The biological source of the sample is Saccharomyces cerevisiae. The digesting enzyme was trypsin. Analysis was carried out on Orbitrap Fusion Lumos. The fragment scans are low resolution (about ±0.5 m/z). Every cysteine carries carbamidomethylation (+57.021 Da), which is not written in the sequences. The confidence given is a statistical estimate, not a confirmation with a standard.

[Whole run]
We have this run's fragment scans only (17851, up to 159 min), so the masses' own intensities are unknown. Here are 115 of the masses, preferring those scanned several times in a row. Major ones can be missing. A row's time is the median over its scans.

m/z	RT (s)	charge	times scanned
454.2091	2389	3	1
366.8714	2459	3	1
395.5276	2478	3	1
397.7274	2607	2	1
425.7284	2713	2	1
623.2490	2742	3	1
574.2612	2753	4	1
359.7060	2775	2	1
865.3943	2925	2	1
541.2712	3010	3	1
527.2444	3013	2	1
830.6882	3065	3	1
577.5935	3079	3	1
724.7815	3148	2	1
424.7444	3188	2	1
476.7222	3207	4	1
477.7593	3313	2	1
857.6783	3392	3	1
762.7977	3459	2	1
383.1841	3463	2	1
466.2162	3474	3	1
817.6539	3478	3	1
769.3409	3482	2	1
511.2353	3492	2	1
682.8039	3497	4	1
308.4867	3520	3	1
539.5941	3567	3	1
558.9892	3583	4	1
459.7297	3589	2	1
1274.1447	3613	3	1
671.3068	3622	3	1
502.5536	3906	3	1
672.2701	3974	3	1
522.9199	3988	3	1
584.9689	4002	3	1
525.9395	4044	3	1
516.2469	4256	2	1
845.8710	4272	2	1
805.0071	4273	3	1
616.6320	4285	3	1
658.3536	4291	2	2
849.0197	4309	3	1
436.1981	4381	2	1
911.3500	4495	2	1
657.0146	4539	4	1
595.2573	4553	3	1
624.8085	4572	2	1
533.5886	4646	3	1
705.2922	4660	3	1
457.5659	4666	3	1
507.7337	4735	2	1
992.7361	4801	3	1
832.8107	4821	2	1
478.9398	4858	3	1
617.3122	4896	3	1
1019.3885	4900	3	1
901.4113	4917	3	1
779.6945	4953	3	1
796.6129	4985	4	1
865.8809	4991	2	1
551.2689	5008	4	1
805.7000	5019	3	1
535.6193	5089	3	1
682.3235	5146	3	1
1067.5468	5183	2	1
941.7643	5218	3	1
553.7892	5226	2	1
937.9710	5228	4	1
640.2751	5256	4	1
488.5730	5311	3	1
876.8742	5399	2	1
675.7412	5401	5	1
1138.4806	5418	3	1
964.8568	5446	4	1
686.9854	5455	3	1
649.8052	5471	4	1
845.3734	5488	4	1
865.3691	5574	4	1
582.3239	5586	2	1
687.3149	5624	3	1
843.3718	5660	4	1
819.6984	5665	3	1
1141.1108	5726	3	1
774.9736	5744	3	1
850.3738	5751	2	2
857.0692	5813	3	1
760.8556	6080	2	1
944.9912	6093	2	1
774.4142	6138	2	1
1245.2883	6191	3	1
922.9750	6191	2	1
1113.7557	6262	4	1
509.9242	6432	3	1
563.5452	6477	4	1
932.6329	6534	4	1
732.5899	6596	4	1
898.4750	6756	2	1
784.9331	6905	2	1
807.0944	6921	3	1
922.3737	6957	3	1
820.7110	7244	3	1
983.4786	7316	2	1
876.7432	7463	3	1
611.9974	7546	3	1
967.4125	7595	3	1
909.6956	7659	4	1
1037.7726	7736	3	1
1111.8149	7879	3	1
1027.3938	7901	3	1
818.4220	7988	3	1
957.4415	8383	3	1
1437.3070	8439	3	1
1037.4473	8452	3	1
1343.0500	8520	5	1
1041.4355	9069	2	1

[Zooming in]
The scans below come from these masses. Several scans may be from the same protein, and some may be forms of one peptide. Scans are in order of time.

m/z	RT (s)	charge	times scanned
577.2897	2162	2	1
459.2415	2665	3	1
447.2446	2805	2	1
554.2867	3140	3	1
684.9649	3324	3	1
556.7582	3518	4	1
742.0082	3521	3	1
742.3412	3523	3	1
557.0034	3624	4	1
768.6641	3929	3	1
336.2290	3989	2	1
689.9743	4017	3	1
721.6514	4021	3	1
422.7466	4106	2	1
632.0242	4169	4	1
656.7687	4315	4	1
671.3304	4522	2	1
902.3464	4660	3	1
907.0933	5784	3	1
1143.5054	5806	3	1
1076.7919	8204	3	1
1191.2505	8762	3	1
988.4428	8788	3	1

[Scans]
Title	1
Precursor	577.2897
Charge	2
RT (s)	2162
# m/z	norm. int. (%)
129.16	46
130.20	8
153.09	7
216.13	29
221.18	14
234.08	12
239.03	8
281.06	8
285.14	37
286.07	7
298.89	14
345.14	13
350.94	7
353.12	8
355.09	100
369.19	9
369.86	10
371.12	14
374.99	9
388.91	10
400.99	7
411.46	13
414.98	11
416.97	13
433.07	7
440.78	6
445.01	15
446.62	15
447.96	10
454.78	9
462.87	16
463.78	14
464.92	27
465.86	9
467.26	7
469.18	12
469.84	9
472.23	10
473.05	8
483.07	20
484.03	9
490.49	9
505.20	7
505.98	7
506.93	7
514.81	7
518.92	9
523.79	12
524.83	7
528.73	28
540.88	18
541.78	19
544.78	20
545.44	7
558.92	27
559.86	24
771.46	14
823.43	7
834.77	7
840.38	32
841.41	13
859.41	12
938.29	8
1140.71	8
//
Fragment annotation:
- y2, 234.08
- y3, 371.12
- y4, 472.23
- y7, 771.46
- y8, 938.29
- y8(2+), 469.84
- b2, 216.13
- y1-H2O, 129.16
- y3-H2O, 353.12
- y8-H3PO4, 840.38
- b3-H3PO4, 285.14
- a3, 355.09
- y8-H3PO4+i, 841.41
Match: SKS(ph)VLSTHSK
Confidence: very likely
Alternative assignments: n/a

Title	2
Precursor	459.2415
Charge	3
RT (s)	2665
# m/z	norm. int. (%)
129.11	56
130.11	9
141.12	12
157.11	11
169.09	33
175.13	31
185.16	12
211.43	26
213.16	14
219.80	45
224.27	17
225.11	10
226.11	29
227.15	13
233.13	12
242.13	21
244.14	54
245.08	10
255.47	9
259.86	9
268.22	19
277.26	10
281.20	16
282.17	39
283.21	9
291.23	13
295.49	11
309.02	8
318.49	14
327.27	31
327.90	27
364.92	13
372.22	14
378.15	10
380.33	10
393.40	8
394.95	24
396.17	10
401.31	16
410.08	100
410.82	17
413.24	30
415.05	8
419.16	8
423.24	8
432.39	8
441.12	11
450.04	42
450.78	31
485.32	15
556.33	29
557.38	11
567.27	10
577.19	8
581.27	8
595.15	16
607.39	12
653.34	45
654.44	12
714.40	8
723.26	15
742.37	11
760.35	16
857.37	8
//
Fragment annotation:
- y2, 244.14
- y3, 372.22
- y4, 485.32
- y5, 556.33
- y6, 653.34
- y6(2+), 327.27
- b6, 723.26
- y1-H2O, 129.11
- b4-H3PO4, 413.24
- b2-NH3 or y2-H2O, 226.11
- b7(2+) or b11(3+), 410.82
- y10(2+) or b10(2+), 567.27
- y5+i, 557.38
- y6+i, 654.44
Match: KNTS(ph)PDPALKPK
Confidence: likely
Alternative assignments: KNT(ph)SPDPALKPK (long shot)

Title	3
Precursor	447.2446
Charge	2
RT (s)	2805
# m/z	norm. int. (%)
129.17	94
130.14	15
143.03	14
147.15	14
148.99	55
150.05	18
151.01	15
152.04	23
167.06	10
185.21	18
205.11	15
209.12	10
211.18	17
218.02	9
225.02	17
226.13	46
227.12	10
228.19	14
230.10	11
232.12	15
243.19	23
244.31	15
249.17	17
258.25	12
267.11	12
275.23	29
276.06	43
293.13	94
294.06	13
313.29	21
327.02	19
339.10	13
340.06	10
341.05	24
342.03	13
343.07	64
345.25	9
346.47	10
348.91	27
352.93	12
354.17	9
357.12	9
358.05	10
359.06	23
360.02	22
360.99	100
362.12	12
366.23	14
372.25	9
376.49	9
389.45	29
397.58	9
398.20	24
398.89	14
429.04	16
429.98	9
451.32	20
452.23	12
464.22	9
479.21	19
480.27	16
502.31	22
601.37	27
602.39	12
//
Fragment annotation:
- y1, 147.15
- y2, 276.06
- b2, 205.11
- y1-H2O, 129.17
Match: FGSNVIEK
Confidence: likely
Alternative assignments: n/a

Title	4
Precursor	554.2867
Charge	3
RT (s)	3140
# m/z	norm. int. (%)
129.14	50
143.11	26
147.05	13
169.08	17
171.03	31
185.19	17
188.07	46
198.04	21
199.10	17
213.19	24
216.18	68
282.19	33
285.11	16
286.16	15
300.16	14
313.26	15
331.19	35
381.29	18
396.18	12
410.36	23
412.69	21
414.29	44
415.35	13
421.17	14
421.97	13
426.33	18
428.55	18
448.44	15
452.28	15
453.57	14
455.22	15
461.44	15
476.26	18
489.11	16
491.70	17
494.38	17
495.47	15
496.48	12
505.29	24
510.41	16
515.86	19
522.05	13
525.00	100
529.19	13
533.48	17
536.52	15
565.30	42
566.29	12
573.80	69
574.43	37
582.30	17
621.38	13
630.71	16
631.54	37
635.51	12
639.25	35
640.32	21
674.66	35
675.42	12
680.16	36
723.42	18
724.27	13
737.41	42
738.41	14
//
Fragment annotation:
- y1, 147.05
- y3, 331.19
- y6, 737.41
- y10(2+), 573.80
- y11(2+), 631.54
- y12(2+), 680.16
- y13(2+), 723.42
- b2, 216.18
- y1-H2O, 129.14
- y3-H2O, 313.26
- y4-H3PO4, 414.29
- y13-H3PO4(2+), 674.66
- b3-H2O, 285.11
- a2, 188.07
- y10-H3PO4(2+) or y9(2+), 525.00
- y4-H3PO4+i, 415.35
- y6+i, 738.41
Match: NTSPDPALKPKT(ph)PSK
Confidence: very likely
Alternative assignments: n/a

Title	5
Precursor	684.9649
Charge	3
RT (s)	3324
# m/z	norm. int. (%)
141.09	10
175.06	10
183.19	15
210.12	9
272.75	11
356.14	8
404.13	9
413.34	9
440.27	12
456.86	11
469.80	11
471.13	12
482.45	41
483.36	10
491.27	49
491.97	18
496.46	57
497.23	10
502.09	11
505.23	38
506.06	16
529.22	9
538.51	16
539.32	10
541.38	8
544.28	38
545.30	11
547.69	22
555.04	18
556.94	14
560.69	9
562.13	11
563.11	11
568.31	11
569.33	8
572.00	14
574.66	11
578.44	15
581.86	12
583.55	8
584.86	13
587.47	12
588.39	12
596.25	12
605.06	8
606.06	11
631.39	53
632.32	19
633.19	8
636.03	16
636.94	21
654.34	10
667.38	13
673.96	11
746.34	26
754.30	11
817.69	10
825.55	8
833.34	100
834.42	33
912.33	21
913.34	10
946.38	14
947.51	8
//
Fragment annotation:
- y5, 544.28
- y6, 631.39
- y7, 746.34
- y8, 833.34
- y9, 946.38
- b4, 440.27
- y11-H3PO4(2+), 556.94
- b6-H2O, 596.25
- b8-H2O, 754.30
- b10-H3PO4(2+), 456.86
- b11-H3PO4(2+), 505.23
- b2 or y1, 175.06
- b13(2+) or b7-NH3, 654.34
- y5+i, 545.30
- y6+i, 632.32
- y8+i, 834.42
- y9+i, 947.51
Match: SSQHSSGTAS(ph)PISDSPASNR
Confidence: toss-up
Alternative assignments: SSQHS(ph)SGTASPISDSPASNR (long shot); SSQHSS(ph)GTASPISDSPASNR (long shot); S(ph)SQHSSGTASPISDSPASNR (long shot)

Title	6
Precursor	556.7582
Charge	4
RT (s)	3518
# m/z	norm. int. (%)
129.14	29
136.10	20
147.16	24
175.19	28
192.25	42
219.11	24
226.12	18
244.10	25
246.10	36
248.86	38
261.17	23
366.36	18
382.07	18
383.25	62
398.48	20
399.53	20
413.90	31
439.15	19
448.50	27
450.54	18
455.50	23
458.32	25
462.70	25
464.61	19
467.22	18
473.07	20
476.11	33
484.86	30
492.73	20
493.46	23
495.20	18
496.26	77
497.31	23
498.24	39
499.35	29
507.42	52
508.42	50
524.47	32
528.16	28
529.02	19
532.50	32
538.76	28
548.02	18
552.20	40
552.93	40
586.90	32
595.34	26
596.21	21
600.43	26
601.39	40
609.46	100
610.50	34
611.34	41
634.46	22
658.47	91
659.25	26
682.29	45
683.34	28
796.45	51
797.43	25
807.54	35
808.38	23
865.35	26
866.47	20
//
Fragment annotation:
- y1, 175.19
- y2, 246.10
- y3, 383.25
- y3(2+), 192.25
- y4, 496.26
- y4(2+), 248.86
- y5, 611.34
- y6, 682.29
- y7, 796.45
- b8(2+), 462.70
- b10(2+), 601.39
- b11(2+), 658.47
- b14(2+), 807.54
- b15(2+), 865.35
- b8-H3PO4(2+), 413.90
- b11-H3PO4(2+), 609.46
- a1, 129.14
- b4-NH3 or b9-H3PO4(2+), 495.20
- prec-H3PO4(4+), 532.50
- Y immonium, 136.10
- y4+i, 497.31
- y7+i, 797.43
Match: RTS(ph)STSSHYNNINADLHAR
Confidence: long shot
Alternative assignments: RTSSTSS(ph)HYNNINADLHAR (long shot); RTSSTS(ph)SHYNNINADLHAR (long shot); RTSS(ph)TSSHYNNINADLHAR (long shot)

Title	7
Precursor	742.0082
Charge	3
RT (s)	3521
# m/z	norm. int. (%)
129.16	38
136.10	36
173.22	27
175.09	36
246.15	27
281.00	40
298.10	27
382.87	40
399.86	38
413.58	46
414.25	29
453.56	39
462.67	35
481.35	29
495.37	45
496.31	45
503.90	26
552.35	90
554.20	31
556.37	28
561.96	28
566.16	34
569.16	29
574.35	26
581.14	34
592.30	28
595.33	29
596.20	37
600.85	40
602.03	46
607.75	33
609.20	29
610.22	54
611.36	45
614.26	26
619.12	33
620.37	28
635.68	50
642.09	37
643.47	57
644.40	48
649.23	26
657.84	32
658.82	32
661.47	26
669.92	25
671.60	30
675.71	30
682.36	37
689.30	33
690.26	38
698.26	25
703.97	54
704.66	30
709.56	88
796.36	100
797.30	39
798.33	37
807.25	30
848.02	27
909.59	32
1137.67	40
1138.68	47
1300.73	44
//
Fragment annotation:
- y1, 175.09
- y2, 246.15
- y6, 682.36
- y7, 796.36
- y8, 909.59
- y10, 1137.67
- y10(2+), 569.16
- y11, 1300.73
- y18(3+), 690.26
- b3(2+), 173.22
- b8(2+), 462.67
- b14(2+), 807.25
- y15-H3PO4(2+), 848.02
- b7-H3PO4, 689.30
- b9-H3PO4(2+), 495.37
- b10-H3PO4(2+), 552.35
- b11-H2O(2+), 649.23
- a1, 129.16
- prec-H3PO4(3+), 709.56
- Y immonium, 136.10
- y7+i, 797.30
Match: RTSSTSS(ph)HYNNINADLHAR
Confidence: likely
Alternative assignments: RTSSTS(ph)SHYNNINADLHAR (long shot); RTSS(ph)TSSHYNNINADLHAR (long shot)

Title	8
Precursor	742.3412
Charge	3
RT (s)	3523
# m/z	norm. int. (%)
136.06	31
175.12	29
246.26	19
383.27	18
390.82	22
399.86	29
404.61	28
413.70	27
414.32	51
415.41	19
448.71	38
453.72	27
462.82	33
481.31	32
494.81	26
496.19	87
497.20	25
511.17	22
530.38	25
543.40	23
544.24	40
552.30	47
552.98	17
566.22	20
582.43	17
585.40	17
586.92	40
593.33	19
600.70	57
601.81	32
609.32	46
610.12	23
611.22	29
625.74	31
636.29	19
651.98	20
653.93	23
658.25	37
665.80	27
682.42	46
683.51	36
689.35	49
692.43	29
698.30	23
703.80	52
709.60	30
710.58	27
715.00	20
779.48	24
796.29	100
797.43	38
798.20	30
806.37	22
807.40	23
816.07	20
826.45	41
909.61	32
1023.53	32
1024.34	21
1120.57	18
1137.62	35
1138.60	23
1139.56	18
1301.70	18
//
Fragment annotation:
- y1, 175.12
- y2, 246.26
- y3, 383.27
- y4, 496.19
- y5, 611.22
- y6, 682.42
- y7, 796.29
- y8, 909.61
- y9, 1023.53
- y10, 1137.62
- y14(2+), 806.37
- b8(2+), 462.82
- b9(2+), 544.24
- b11(2+), 658.25
- b12(2+), 715.00
- b14(2+), 807.40
- y5-H2O, 593.33
- y7-NH3, 779.48
- y10-NH3, 1120.57
- b7-H3PO4, 689.35
- b8-H3PO4, 826.45
- b8-H3PO4(2+), 413.70
- b10-H3PO4(2+), 552.30
- b11-H3PO4(2+), 609.32
- b12-H3PO4(2+), 665.80
- b15-H3PO4(2+), 816.07
- prec-H3PO4(3+), 709.60
- Y immonium, 136.06
- y4+i, 497.20
- y7+i, 797.43
- y9+i, 1024.34
- y10+i, 1138.60
Match: RTSS(ph)TSSHYNNINADLHAR as its M+1 isotope
Confidence: long shot
Alternative assignments: RTSSTSS(ph)HYNNINADLHAR as its M+1 isotope (long shot); RTS(ph)STSSHYNNINADLHAR as its M+1 isotope (long shot); RTSSTS(ph)SHYNNINADLHAR as its M+1 isotope (long shot)

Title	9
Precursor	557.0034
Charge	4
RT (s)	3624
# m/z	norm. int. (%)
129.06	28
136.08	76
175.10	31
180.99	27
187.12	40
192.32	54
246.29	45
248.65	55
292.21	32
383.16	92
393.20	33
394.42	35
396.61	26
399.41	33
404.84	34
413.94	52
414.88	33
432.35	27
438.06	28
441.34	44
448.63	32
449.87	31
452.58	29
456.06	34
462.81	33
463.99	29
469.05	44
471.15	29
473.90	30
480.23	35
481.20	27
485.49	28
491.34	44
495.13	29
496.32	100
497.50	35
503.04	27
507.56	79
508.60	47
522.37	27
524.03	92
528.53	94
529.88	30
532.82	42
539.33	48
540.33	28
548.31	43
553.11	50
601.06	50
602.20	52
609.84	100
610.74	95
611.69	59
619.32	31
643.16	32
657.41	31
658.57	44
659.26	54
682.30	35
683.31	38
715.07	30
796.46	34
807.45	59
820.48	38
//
Fragment annotation:
- y1, 175.10
- y2, 246.29
- y3, 383.16
- y4, 496.32
- y6, 682.30
- y7, 796.46
- b7(2+), 394.42
- a1, 129.06
- b4-NH3 or b9-H3PO4(2+), 495.13
- prec-H3PO4(4+), 532.82
- Y immonium, 136.08
- y4+i, 497.50
Match: RT(ph)SSTSSHYNN(deam)INADLHAR
Confidence: toss-up
Alternative assignments: RT(ph)SSTSSHYN(deam)NINADLHAR (long shot); RT(ph)SSTSSHYNNIN(deam)ADLHAR (long shot)

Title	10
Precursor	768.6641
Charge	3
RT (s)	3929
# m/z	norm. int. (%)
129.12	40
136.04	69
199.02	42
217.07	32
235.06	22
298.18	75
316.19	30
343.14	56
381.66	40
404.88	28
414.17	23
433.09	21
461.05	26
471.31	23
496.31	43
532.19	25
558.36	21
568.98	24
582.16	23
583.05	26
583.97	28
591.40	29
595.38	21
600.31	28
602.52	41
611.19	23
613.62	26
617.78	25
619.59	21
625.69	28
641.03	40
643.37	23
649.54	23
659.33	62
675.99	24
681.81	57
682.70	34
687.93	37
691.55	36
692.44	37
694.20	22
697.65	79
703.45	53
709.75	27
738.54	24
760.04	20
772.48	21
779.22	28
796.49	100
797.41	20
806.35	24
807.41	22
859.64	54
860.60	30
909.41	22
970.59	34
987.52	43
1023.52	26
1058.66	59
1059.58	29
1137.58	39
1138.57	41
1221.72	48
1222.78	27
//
Fragment annotation:
- y4, 496.31
- y5, 611.19
- y7, 796.49
- y8, 909.41
- y9, 1023.52
- y10, 1137.58
- b4-H3PO4, 414.17
- b11-H3PO4(2+), 649.54
- a1, 129.12
- Y immonium, 136.04
- y7+i, 797.41
Match: RTS(ph)STSS(ph)HYNNINADLHAR
Confidence: long shot
Alternative assignments: RTSS(ph)TSS(ph)HYNNINADLHAR (long shot); RT(ph)SSTSS(ph)HYNNINADLHAR (long shot); RTSST(ph)SS(ph)HYNNINADLHAR (long shot)

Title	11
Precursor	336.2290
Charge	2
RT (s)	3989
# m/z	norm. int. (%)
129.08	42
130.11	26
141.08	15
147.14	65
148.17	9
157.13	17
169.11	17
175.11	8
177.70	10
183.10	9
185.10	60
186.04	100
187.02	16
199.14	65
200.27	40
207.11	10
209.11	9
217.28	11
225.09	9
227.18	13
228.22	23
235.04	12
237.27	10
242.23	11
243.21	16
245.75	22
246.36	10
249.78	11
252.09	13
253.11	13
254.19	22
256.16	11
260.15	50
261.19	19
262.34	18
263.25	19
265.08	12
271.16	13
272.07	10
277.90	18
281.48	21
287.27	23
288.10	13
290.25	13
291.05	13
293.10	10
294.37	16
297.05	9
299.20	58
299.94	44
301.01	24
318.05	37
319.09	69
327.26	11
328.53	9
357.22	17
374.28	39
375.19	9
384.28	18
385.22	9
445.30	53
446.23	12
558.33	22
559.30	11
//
Fragment annotation:
- y1, 147.14
- y2, 260.15
- b4, 299.20
- y1-H2O, 129.08
- y2-H2O, 242.23
- prec-H2O(2+), 327.26
Match: AAGVILK
Confidence: very likely
Alternative assignments: n/a

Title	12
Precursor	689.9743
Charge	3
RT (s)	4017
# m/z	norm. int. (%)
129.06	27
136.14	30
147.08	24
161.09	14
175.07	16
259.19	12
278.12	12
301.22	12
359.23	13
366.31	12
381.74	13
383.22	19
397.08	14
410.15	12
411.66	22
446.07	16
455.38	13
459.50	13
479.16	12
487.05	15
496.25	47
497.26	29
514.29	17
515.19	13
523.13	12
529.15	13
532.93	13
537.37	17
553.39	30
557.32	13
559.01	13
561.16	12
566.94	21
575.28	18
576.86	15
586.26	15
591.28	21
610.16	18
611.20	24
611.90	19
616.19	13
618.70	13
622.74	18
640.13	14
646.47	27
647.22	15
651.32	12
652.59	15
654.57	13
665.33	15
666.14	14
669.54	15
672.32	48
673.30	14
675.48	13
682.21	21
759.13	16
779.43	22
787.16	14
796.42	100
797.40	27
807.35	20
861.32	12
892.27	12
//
Fragment annotation:
- y1, 175.07
- y3, 383.22
- y4, 496.25
- y5, 611.20
- y6, 682.21
- y7, 796.42
- b9(2+), 523.13
- y6-NH3, 665.33
- b5-H3PO4, 446.07
- a2, 161.09
- Y immonium, 136.14
- y7+i, 797.40
Match: TSSTS(ph)SHYNNINADLHAR
Confidence: toss-up
Alternative assignments: TSSTSS(ph)HYNNINADLHAR (long shot); TSST(ph)SSHYNNINADLHAR (long shot); T(ph)SSTSSHYNNINADLHAR (long shot)

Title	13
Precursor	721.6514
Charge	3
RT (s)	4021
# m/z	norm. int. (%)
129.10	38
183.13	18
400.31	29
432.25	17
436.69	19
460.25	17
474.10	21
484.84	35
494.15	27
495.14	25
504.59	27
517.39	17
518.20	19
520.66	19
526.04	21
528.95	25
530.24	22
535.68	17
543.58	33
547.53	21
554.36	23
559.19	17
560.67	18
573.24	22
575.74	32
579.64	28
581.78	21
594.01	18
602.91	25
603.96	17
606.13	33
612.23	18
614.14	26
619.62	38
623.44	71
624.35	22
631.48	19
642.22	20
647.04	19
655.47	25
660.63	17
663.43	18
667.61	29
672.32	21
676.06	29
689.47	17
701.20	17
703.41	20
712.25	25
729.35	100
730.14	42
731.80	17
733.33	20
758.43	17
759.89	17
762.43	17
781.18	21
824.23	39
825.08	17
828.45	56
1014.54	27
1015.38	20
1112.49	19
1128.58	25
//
Fragment annotation:
- y4, 400.31
- y7, 642.22
- y8, 729.35
- y9, 828.45
- y10, 1014.54
- y11, 1128.58
- b9(2+), 518.20
- b5-H3PO4, 559.19
- b11-H3PO4(2+), 619.62
- y10+i, 1015.38
Match: DGRM(ox)T(ph)PSGHNWVSGQGAGPR
Confidence: likely
Alternative assignments: DGRM(ox)TPS(ph)GHNWVSGQGAGPR (long shot)

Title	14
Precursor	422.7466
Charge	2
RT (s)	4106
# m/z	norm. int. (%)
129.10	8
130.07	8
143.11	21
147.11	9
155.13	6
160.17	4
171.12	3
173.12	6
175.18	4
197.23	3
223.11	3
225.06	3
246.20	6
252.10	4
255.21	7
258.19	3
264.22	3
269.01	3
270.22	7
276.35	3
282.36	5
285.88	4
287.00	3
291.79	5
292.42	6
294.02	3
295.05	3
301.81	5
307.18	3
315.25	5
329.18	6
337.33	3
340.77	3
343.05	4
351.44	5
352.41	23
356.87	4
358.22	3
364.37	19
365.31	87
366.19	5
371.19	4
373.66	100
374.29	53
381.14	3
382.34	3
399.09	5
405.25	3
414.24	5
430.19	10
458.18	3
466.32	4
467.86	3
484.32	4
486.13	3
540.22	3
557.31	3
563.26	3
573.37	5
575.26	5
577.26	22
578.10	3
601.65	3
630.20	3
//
Fragment annotation:
- y1, 147.11
- y1-NH3, 130.07
Match: ENDILIK
Confidence: long shot
Alternative assignments: ENDLLIK (long shot); ENDILLK (long shot); GVLADLEK (long shot)

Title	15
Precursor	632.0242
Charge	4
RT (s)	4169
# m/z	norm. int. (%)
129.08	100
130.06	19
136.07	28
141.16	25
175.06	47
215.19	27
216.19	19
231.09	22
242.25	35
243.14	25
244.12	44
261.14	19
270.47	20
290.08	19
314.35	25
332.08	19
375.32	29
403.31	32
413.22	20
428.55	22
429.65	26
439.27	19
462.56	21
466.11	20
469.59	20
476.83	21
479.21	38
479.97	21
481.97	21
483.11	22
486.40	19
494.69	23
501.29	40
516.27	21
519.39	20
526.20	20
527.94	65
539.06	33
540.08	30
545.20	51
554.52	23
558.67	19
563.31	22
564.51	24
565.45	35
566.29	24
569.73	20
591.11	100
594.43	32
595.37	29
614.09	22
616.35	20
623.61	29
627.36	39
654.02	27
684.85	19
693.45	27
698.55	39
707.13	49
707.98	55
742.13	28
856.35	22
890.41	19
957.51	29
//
Fragment annotation:
- y1, 175.06
- y2, 290.08
- y3, 403.31
- y5, 627.36
- y5(2+), 314.35
- y7, 856.35
- y8, 957.51
- y8(2+), 479.21
- y10(2+), 594.43
- y13(3+), 527.94
- b2, 242.25
- y12-H3PO4(2+), 693.45
Match: IKMEAEENPS(ph)ETETNDSHLDR
Confidence: likely
Alternative assignments: IKMEAEENPSET(ph)ETNDSHLDR (long shot)

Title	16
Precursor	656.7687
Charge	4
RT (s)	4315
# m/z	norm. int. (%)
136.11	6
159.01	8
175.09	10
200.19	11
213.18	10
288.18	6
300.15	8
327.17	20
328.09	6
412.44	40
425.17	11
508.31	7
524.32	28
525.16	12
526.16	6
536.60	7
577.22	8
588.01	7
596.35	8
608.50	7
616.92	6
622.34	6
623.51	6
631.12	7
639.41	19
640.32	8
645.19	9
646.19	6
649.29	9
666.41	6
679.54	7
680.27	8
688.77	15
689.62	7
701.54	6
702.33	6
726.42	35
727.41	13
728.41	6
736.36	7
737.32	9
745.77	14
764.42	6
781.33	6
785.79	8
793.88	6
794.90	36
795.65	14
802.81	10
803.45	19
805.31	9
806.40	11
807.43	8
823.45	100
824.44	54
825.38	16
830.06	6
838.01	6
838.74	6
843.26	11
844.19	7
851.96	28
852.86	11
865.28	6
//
Fragment annotation:
- y1, 175.09
- y2, 288.18
- y3, 425.17
- y3(2+), 213.18
- y4, 524.32
- y5, 639.41
- y6, 726.42
- y7, 823.45
- y7(2+), 412.44
- b13(2+), 737.32
- b14(2+), 794.90
- b15(2+), 851.96
- y5-NH3, 622.34
- y7-NH3, 806.40
- b11-H2O(2+), 596.35
- b14-H3PO4(2+), 745.77
- b15-H3PO4(2+), 802.81
- a2, 159.01
- y4+i, 525.16
- y5+i, 640.32
- y6+i, 727.41
- y7+i, 824.44
Match: DADSHSDNDHDS(ph)PDNVPSDVHLR
Confidence: toss-up
Alternative assignments: DADSHS(ph)DNDHDSPDNVPSDVHLR (long shot); DADS(ph)HSDNDHDSPDNVPSDVHLR (long shot)

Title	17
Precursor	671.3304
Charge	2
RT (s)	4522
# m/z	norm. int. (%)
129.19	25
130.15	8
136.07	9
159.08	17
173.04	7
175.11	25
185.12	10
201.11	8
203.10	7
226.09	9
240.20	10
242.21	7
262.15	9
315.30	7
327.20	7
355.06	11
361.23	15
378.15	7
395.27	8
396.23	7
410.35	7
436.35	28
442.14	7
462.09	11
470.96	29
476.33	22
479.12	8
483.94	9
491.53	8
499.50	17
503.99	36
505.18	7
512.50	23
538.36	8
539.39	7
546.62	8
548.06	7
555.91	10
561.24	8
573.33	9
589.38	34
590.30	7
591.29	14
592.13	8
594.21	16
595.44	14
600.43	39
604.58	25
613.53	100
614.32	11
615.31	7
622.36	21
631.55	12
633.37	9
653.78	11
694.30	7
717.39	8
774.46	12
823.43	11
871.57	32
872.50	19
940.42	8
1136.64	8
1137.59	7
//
Fragment annotation:
- y2, 262.15
- y4, 476.33
- y5, 589.38
- y6, 717.39
- y7, 774.46
- y8, 871.57
- y8(2+), 436.35
- y11(2+), 613.53
- b2, 203.10
- y10-H2O(2+), 561.24
- b2-H2O, 185.12
- y1 or a2, 175.11
- b4 or y9-H3PO4(2+), 470.96
- prec-H3PO4(2+), 622.36
- y5+i, 590.30
- y8+i, 872.50
Match: DSTS(ph)PGKLTLSR
Confidence: very likely
Alternative assignments: DST(ph)SPGKLTLSR (long shot)

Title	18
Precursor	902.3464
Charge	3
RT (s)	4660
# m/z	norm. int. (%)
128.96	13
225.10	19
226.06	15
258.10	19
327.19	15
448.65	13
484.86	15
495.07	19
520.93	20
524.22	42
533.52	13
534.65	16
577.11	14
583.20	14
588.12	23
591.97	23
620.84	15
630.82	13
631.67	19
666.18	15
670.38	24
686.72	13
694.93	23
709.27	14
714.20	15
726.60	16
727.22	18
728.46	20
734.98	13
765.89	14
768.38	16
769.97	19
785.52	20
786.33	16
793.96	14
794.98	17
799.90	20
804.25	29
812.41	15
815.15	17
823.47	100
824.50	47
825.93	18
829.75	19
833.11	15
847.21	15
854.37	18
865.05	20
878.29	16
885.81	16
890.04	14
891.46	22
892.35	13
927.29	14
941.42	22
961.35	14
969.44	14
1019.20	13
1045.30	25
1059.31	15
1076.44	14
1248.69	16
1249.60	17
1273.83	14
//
Fragment annotation: no ion series assigned
Match: no confident match

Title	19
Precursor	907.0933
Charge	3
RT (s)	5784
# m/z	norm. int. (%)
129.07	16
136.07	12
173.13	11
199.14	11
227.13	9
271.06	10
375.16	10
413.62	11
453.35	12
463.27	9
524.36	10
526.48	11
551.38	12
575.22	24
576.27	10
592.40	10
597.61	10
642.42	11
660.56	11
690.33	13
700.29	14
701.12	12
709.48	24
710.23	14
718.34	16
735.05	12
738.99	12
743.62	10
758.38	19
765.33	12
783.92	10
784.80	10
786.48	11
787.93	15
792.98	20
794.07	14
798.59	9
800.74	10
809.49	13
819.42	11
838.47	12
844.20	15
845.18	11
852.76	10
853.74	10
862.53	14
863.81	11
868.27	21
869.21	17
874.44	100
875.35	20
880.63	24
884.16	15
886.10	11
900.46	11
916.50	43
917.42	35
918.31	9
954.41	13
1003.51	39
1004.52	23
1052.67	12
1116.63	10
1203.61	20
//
Fragment annotation:
- y3, 375.16
- y5, 575.22
- y6, 690.33
- y7, 819.42
- y8, 916.50
- y9, 1003.51
- y10, 1116.63
- y11, 1203.61
- b12(2+), 758.38
- b9-H3PO4(2+), 551.38
- b12-H3PO4(2+), 709.48
- b13-H2O(2+), 792.98
- b14-H3PO4(2+), 809.49
- prec-H3PO4(3+), 874.44
- y5+i, 576.27
- y9+i, 1004.52
Match: LRRDS(ph)FSQENSDSLSPEDSILSR as its M+1 isotope
Confidence: long shot
Alternative assignments: LRRDSFS(ph)QENSDSLSPEDSILSR as its M+1 isotope (long shot); LRRDSFSQENS(ph)DSLSPEDSILSR as its M+1 isotope (long shot); LRRDSFSQENSDS(ph)LSPEDSILSR as its M+1 isotope (long shot)

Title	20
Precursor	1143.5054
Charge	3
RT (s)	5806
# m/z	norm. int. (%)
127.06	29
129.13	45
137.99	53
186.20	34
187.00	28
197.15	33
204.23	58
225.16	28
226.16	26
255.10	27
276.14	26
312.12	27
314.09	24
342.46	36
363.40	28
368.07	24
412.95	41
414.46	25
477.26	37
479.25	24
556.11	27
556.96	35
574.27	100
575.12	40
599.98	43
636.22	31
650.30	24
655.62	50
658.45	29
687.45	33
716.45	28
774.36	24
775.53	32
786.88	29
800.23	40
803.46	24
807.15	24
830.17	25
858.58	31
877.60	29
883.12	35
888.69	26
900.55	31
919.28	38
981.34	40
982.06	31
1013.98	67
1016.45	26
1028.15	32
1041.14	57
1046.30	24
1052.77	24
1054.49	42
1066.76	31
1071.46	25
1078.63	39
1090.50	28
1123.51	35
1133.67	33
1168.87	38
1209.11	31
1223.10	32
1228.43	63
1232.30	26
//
Fragment annotation: no ion series assigned
Match: not identified

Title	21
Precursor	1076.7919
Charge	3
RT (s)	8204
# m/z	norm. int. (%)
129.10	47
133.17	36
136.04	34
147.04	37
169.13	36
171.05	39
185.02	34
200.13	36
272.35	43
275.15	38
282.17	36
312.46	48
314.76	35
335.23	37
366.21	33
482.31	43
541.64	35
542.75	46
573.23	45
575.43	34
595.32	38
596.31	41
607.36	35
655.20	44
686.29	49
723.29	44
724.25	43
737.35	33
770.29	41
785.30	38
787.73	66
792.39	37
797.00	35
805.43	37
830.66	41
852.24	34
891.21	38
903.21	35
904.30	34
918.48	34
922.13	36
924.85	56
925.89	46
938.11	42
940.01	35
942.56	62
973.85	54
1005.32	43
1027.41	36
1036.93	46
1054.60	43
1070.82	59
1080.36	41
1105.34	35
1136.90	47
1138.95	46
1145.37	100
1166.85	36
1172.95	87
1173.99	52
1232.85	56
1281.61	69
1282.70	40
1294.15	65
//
Fragment annotation:
- y1, 147.04
- y3, 335.23
- y4, 482.31
- y5, 595.32
- y7, 723.29
- y10, 1054.60
- y12, 1281.61
- b3, 366.21
- b13(2+), 787.73
- b15(2+), 924.85
- y1-H2O, 129.10
- a2, 171.05
- prec-H2O(3+), 1070.82
- y12+i, 1282.70
Match: VVS(ph)HSDES(ph)TDDELCNVNLTETGAIFTSK
Confidence: long shot
Alternative assignments: VVS(ph)HSDEST(ph)DDELCNVNLTETGAIFTSK (long shot); VVSHS(ph)DES(ph)TDDELCNVNLTETGAIFTSK (long shot); VVSHS(ph)DEST(ph)DDELCNVNLTETGAIFTSK (long shot)

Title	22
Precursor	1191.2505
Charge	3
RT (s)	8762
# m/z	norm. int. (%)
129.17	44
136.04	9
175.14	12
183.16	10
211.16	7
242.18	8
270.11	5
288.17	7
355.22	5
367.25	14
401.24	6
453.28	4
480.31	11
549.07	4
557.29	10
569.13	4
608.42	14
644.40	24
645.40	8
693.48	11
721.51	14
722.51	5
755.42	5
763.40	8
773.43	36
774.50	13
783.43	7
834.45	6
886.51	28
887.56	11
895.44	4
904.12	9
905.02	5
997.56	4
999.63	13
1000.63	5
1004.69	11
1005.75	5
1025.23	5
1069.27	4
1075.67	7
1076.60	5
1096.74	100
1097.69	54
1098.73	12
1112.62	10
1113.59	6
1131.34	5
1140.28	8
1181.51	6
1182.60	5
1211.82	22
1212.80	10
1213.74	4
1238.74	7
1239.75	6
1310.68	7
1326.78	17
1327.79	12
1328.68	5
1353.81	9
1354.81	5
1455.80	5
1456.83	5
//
Fragment annotation:
- y1, 175.14
- y2, 288.17
- y3, 401.24
- y5, 557.29
- y6, 644.40
- y7, 773.43
- y8, 886.51
- y9, 999.63
- y10, 1096.74
- y10(2+), 549.07
- y11, 1211.82
- y12, 1326.78
- y13, 1455.80
- b2, 242.18
- b5, 608.42
- b6, 721.51
- b9, 1004.69
- b10, 1075.67
- b11, 1238.74
- b12, 1353.81
- y7-H2O, 755.42
- b16-H3PO4(2+), 895.44
- a6, 693.48
- Y immonium, 136.04
- y6+i, 645.40
- b6+i, 722.51
- y7+i, 774.50
- y8+i, 887.56
- y9+i, 1000.63
- b9+i, 1005.75
- b10+i, 1076.60
- y10+i, 1097.69
- y11+i, 1212.80
- b11+i, 1239.75
- y12+i, 1327.79
- b12+i, 1354.81
- y13+i, 1456.83
Match: LKPIRIPGEAYDS(ph)EAS(ph)DIEDDPLIESGVILR as its M+1 isotope
Confidence: very likely
Alternative assignments: LKPIRIPGEAY(ph)DSEAS(ph)DIEDDPLIESGVILR as its M+1 isotope (long shot)

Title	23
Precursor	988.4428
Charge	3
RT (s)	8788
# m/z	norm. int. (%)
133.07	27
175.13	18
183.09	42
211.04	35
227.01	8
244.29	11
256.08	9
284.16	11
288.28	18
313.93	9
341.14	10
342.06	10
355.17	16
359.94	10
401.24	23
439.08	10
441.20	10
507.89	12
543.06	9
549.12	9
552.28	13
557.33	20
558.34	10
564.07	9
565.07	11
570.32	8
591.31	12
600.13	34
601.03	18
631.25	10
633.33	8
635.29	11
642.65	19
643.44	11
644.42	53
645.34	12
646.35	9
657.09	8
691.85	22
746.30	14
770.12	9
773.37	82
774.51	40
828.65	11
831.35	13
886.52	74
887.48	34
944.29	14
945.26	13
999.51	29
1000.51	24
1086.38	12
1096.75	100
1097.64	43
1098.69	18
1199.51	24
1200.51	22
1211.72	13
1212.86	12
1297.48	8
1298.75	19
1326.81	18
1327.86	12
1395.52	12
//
Fragment annotation:
- y1, 175.13
- y2, 288.28
- y3, 401.24
- y5, 557.33
- y6, 644.42
- y7, 773.37
- y8, 886.52
- y9, 999.51
- y10, 1096.75
- y10(2+), 549.12
- y11, 1211.72
- y12, 1326.81
- b2, 211.04
- b6, 631.25
- b7, 746.30
- y21-H3PO4(2+), 1199.51
- b9-H3PO4, 944.29
- b12-H3PO4, 1297.48
- a2, 183.09
- b12 or b25(2+), 1395.52
- y5+i, 558.34
- y6+i, 645.34
- y7+i, 774.51
- y8+i, 887.48
- y10+i, 1097.64
- y11+i, 1212.86
- y12+i, 1327.86
Match: IPGEAYDS(ph)EAS(ph)DIEDDPLIESGVILR
Confidence: near certain
Alternative assignments: n/a

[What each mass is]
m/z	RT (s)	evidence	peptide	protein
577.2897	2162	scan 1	SKS(ph)VLSTHSK	CDC1
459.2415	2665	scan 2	KNTS(ph)PDPALKPK (site uncertain)	ORC2
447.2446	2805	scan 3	FGSNVIEK (uncertain)	-
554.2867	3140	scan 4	NTSPDPALKPKT(ph)PSK	ORC2
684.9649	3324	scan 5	SSQHSSGTAS(ph)PISDSPASNR (only a guess)	NNK1, if the peptide is right
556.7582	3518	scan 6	RTS(ph)STSSHYNNINADLHAR (only a guess)	PBS2, if the peptide is right
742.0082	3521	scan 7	RTSSTSS(ph)HYNNINADLHAR (site uncertain)	PBS2
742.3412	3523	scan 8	RTSS(ph)TSSHYNNINADLHAR as its M+1 isotope (only a guess)	PBS2, if the peptide is right
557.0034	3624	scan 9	RT(ph)SSTSSHYNN(deam)INADLHAR (uncertain)	PBS2
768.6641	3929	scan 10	RTS(ph)STSS(ph)HYNNINADLHAR (only a guess)	PBS2, if the peptide is right
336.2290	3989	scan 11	AAGVILK	RVB2
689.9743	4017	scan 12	TSSTS(ph)SHYNNINADLHAR (site uncertain)	PBS2
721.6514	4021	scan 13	DGRM(ox)T(ph)PSGHNWVSGQGAGPR (site uncertain)	YEF3
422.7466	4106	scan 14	ENDILIK (only a guess)	DOP1 (or a close relative), if the peptide is right
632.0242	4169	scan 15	IKMEAEENPS(ph)ETETNDSHLDR (site uncertain)	DOP1
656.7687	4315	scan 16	DADSHSDNDHDS(ph)PDNVPSDVHLR (site uncertain)	PBP2
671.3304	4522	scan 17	DSTS(ph)PGKLTLSR (site uncertain)	ORC2
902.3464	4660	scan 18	unknown	-
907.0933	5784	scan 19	LRRDS(ph)FSQENSDSLSPEDSILSR as its M+1 isotope (site uncertain)	NNK1
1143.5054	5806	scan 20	unknown	-
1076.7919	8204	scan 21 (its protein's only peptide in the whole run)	VVS(ph)HSDES(ph)TDDELCNVNLTETGAIFTSK (only a guess)	FET4, if the peptide is right (rests on one peptide)
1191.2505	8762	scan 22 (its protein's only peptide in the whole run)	LKPIRIPGEAYDS(ph)EAS(ph)DIEDDPLIESGVILR as its M+1 isotope (site uncertain)	TAF7 (rests on one peptide)
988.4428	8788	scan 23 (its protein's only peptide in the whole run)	IPGEAYDS(ph)EAS(ph)DIEDDPLIESGVILR	TAF7 (rests on one peptide)

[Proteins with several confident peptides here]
- Scans 2, 4 and 17: 3 peptides of Origin recognition complex subunit 2 (ORC2, P32833). These scans cover residues 58-73 and 203-214 of its 620 residues.
- Scans 7, 9 and 12: 2 peptides of MAP kinase kinase PBS2 (PBS2, P08018). These scans cover residues 35-53 of its 668 residues. Scans 6, 8 and 10 may belong here too.
- Scans 22 and 23: 2 peptides of Transcription initiation factor TFIID subunit 7 (TAF7, Q05021). These scans cover residues 89-119 of its 590 residues.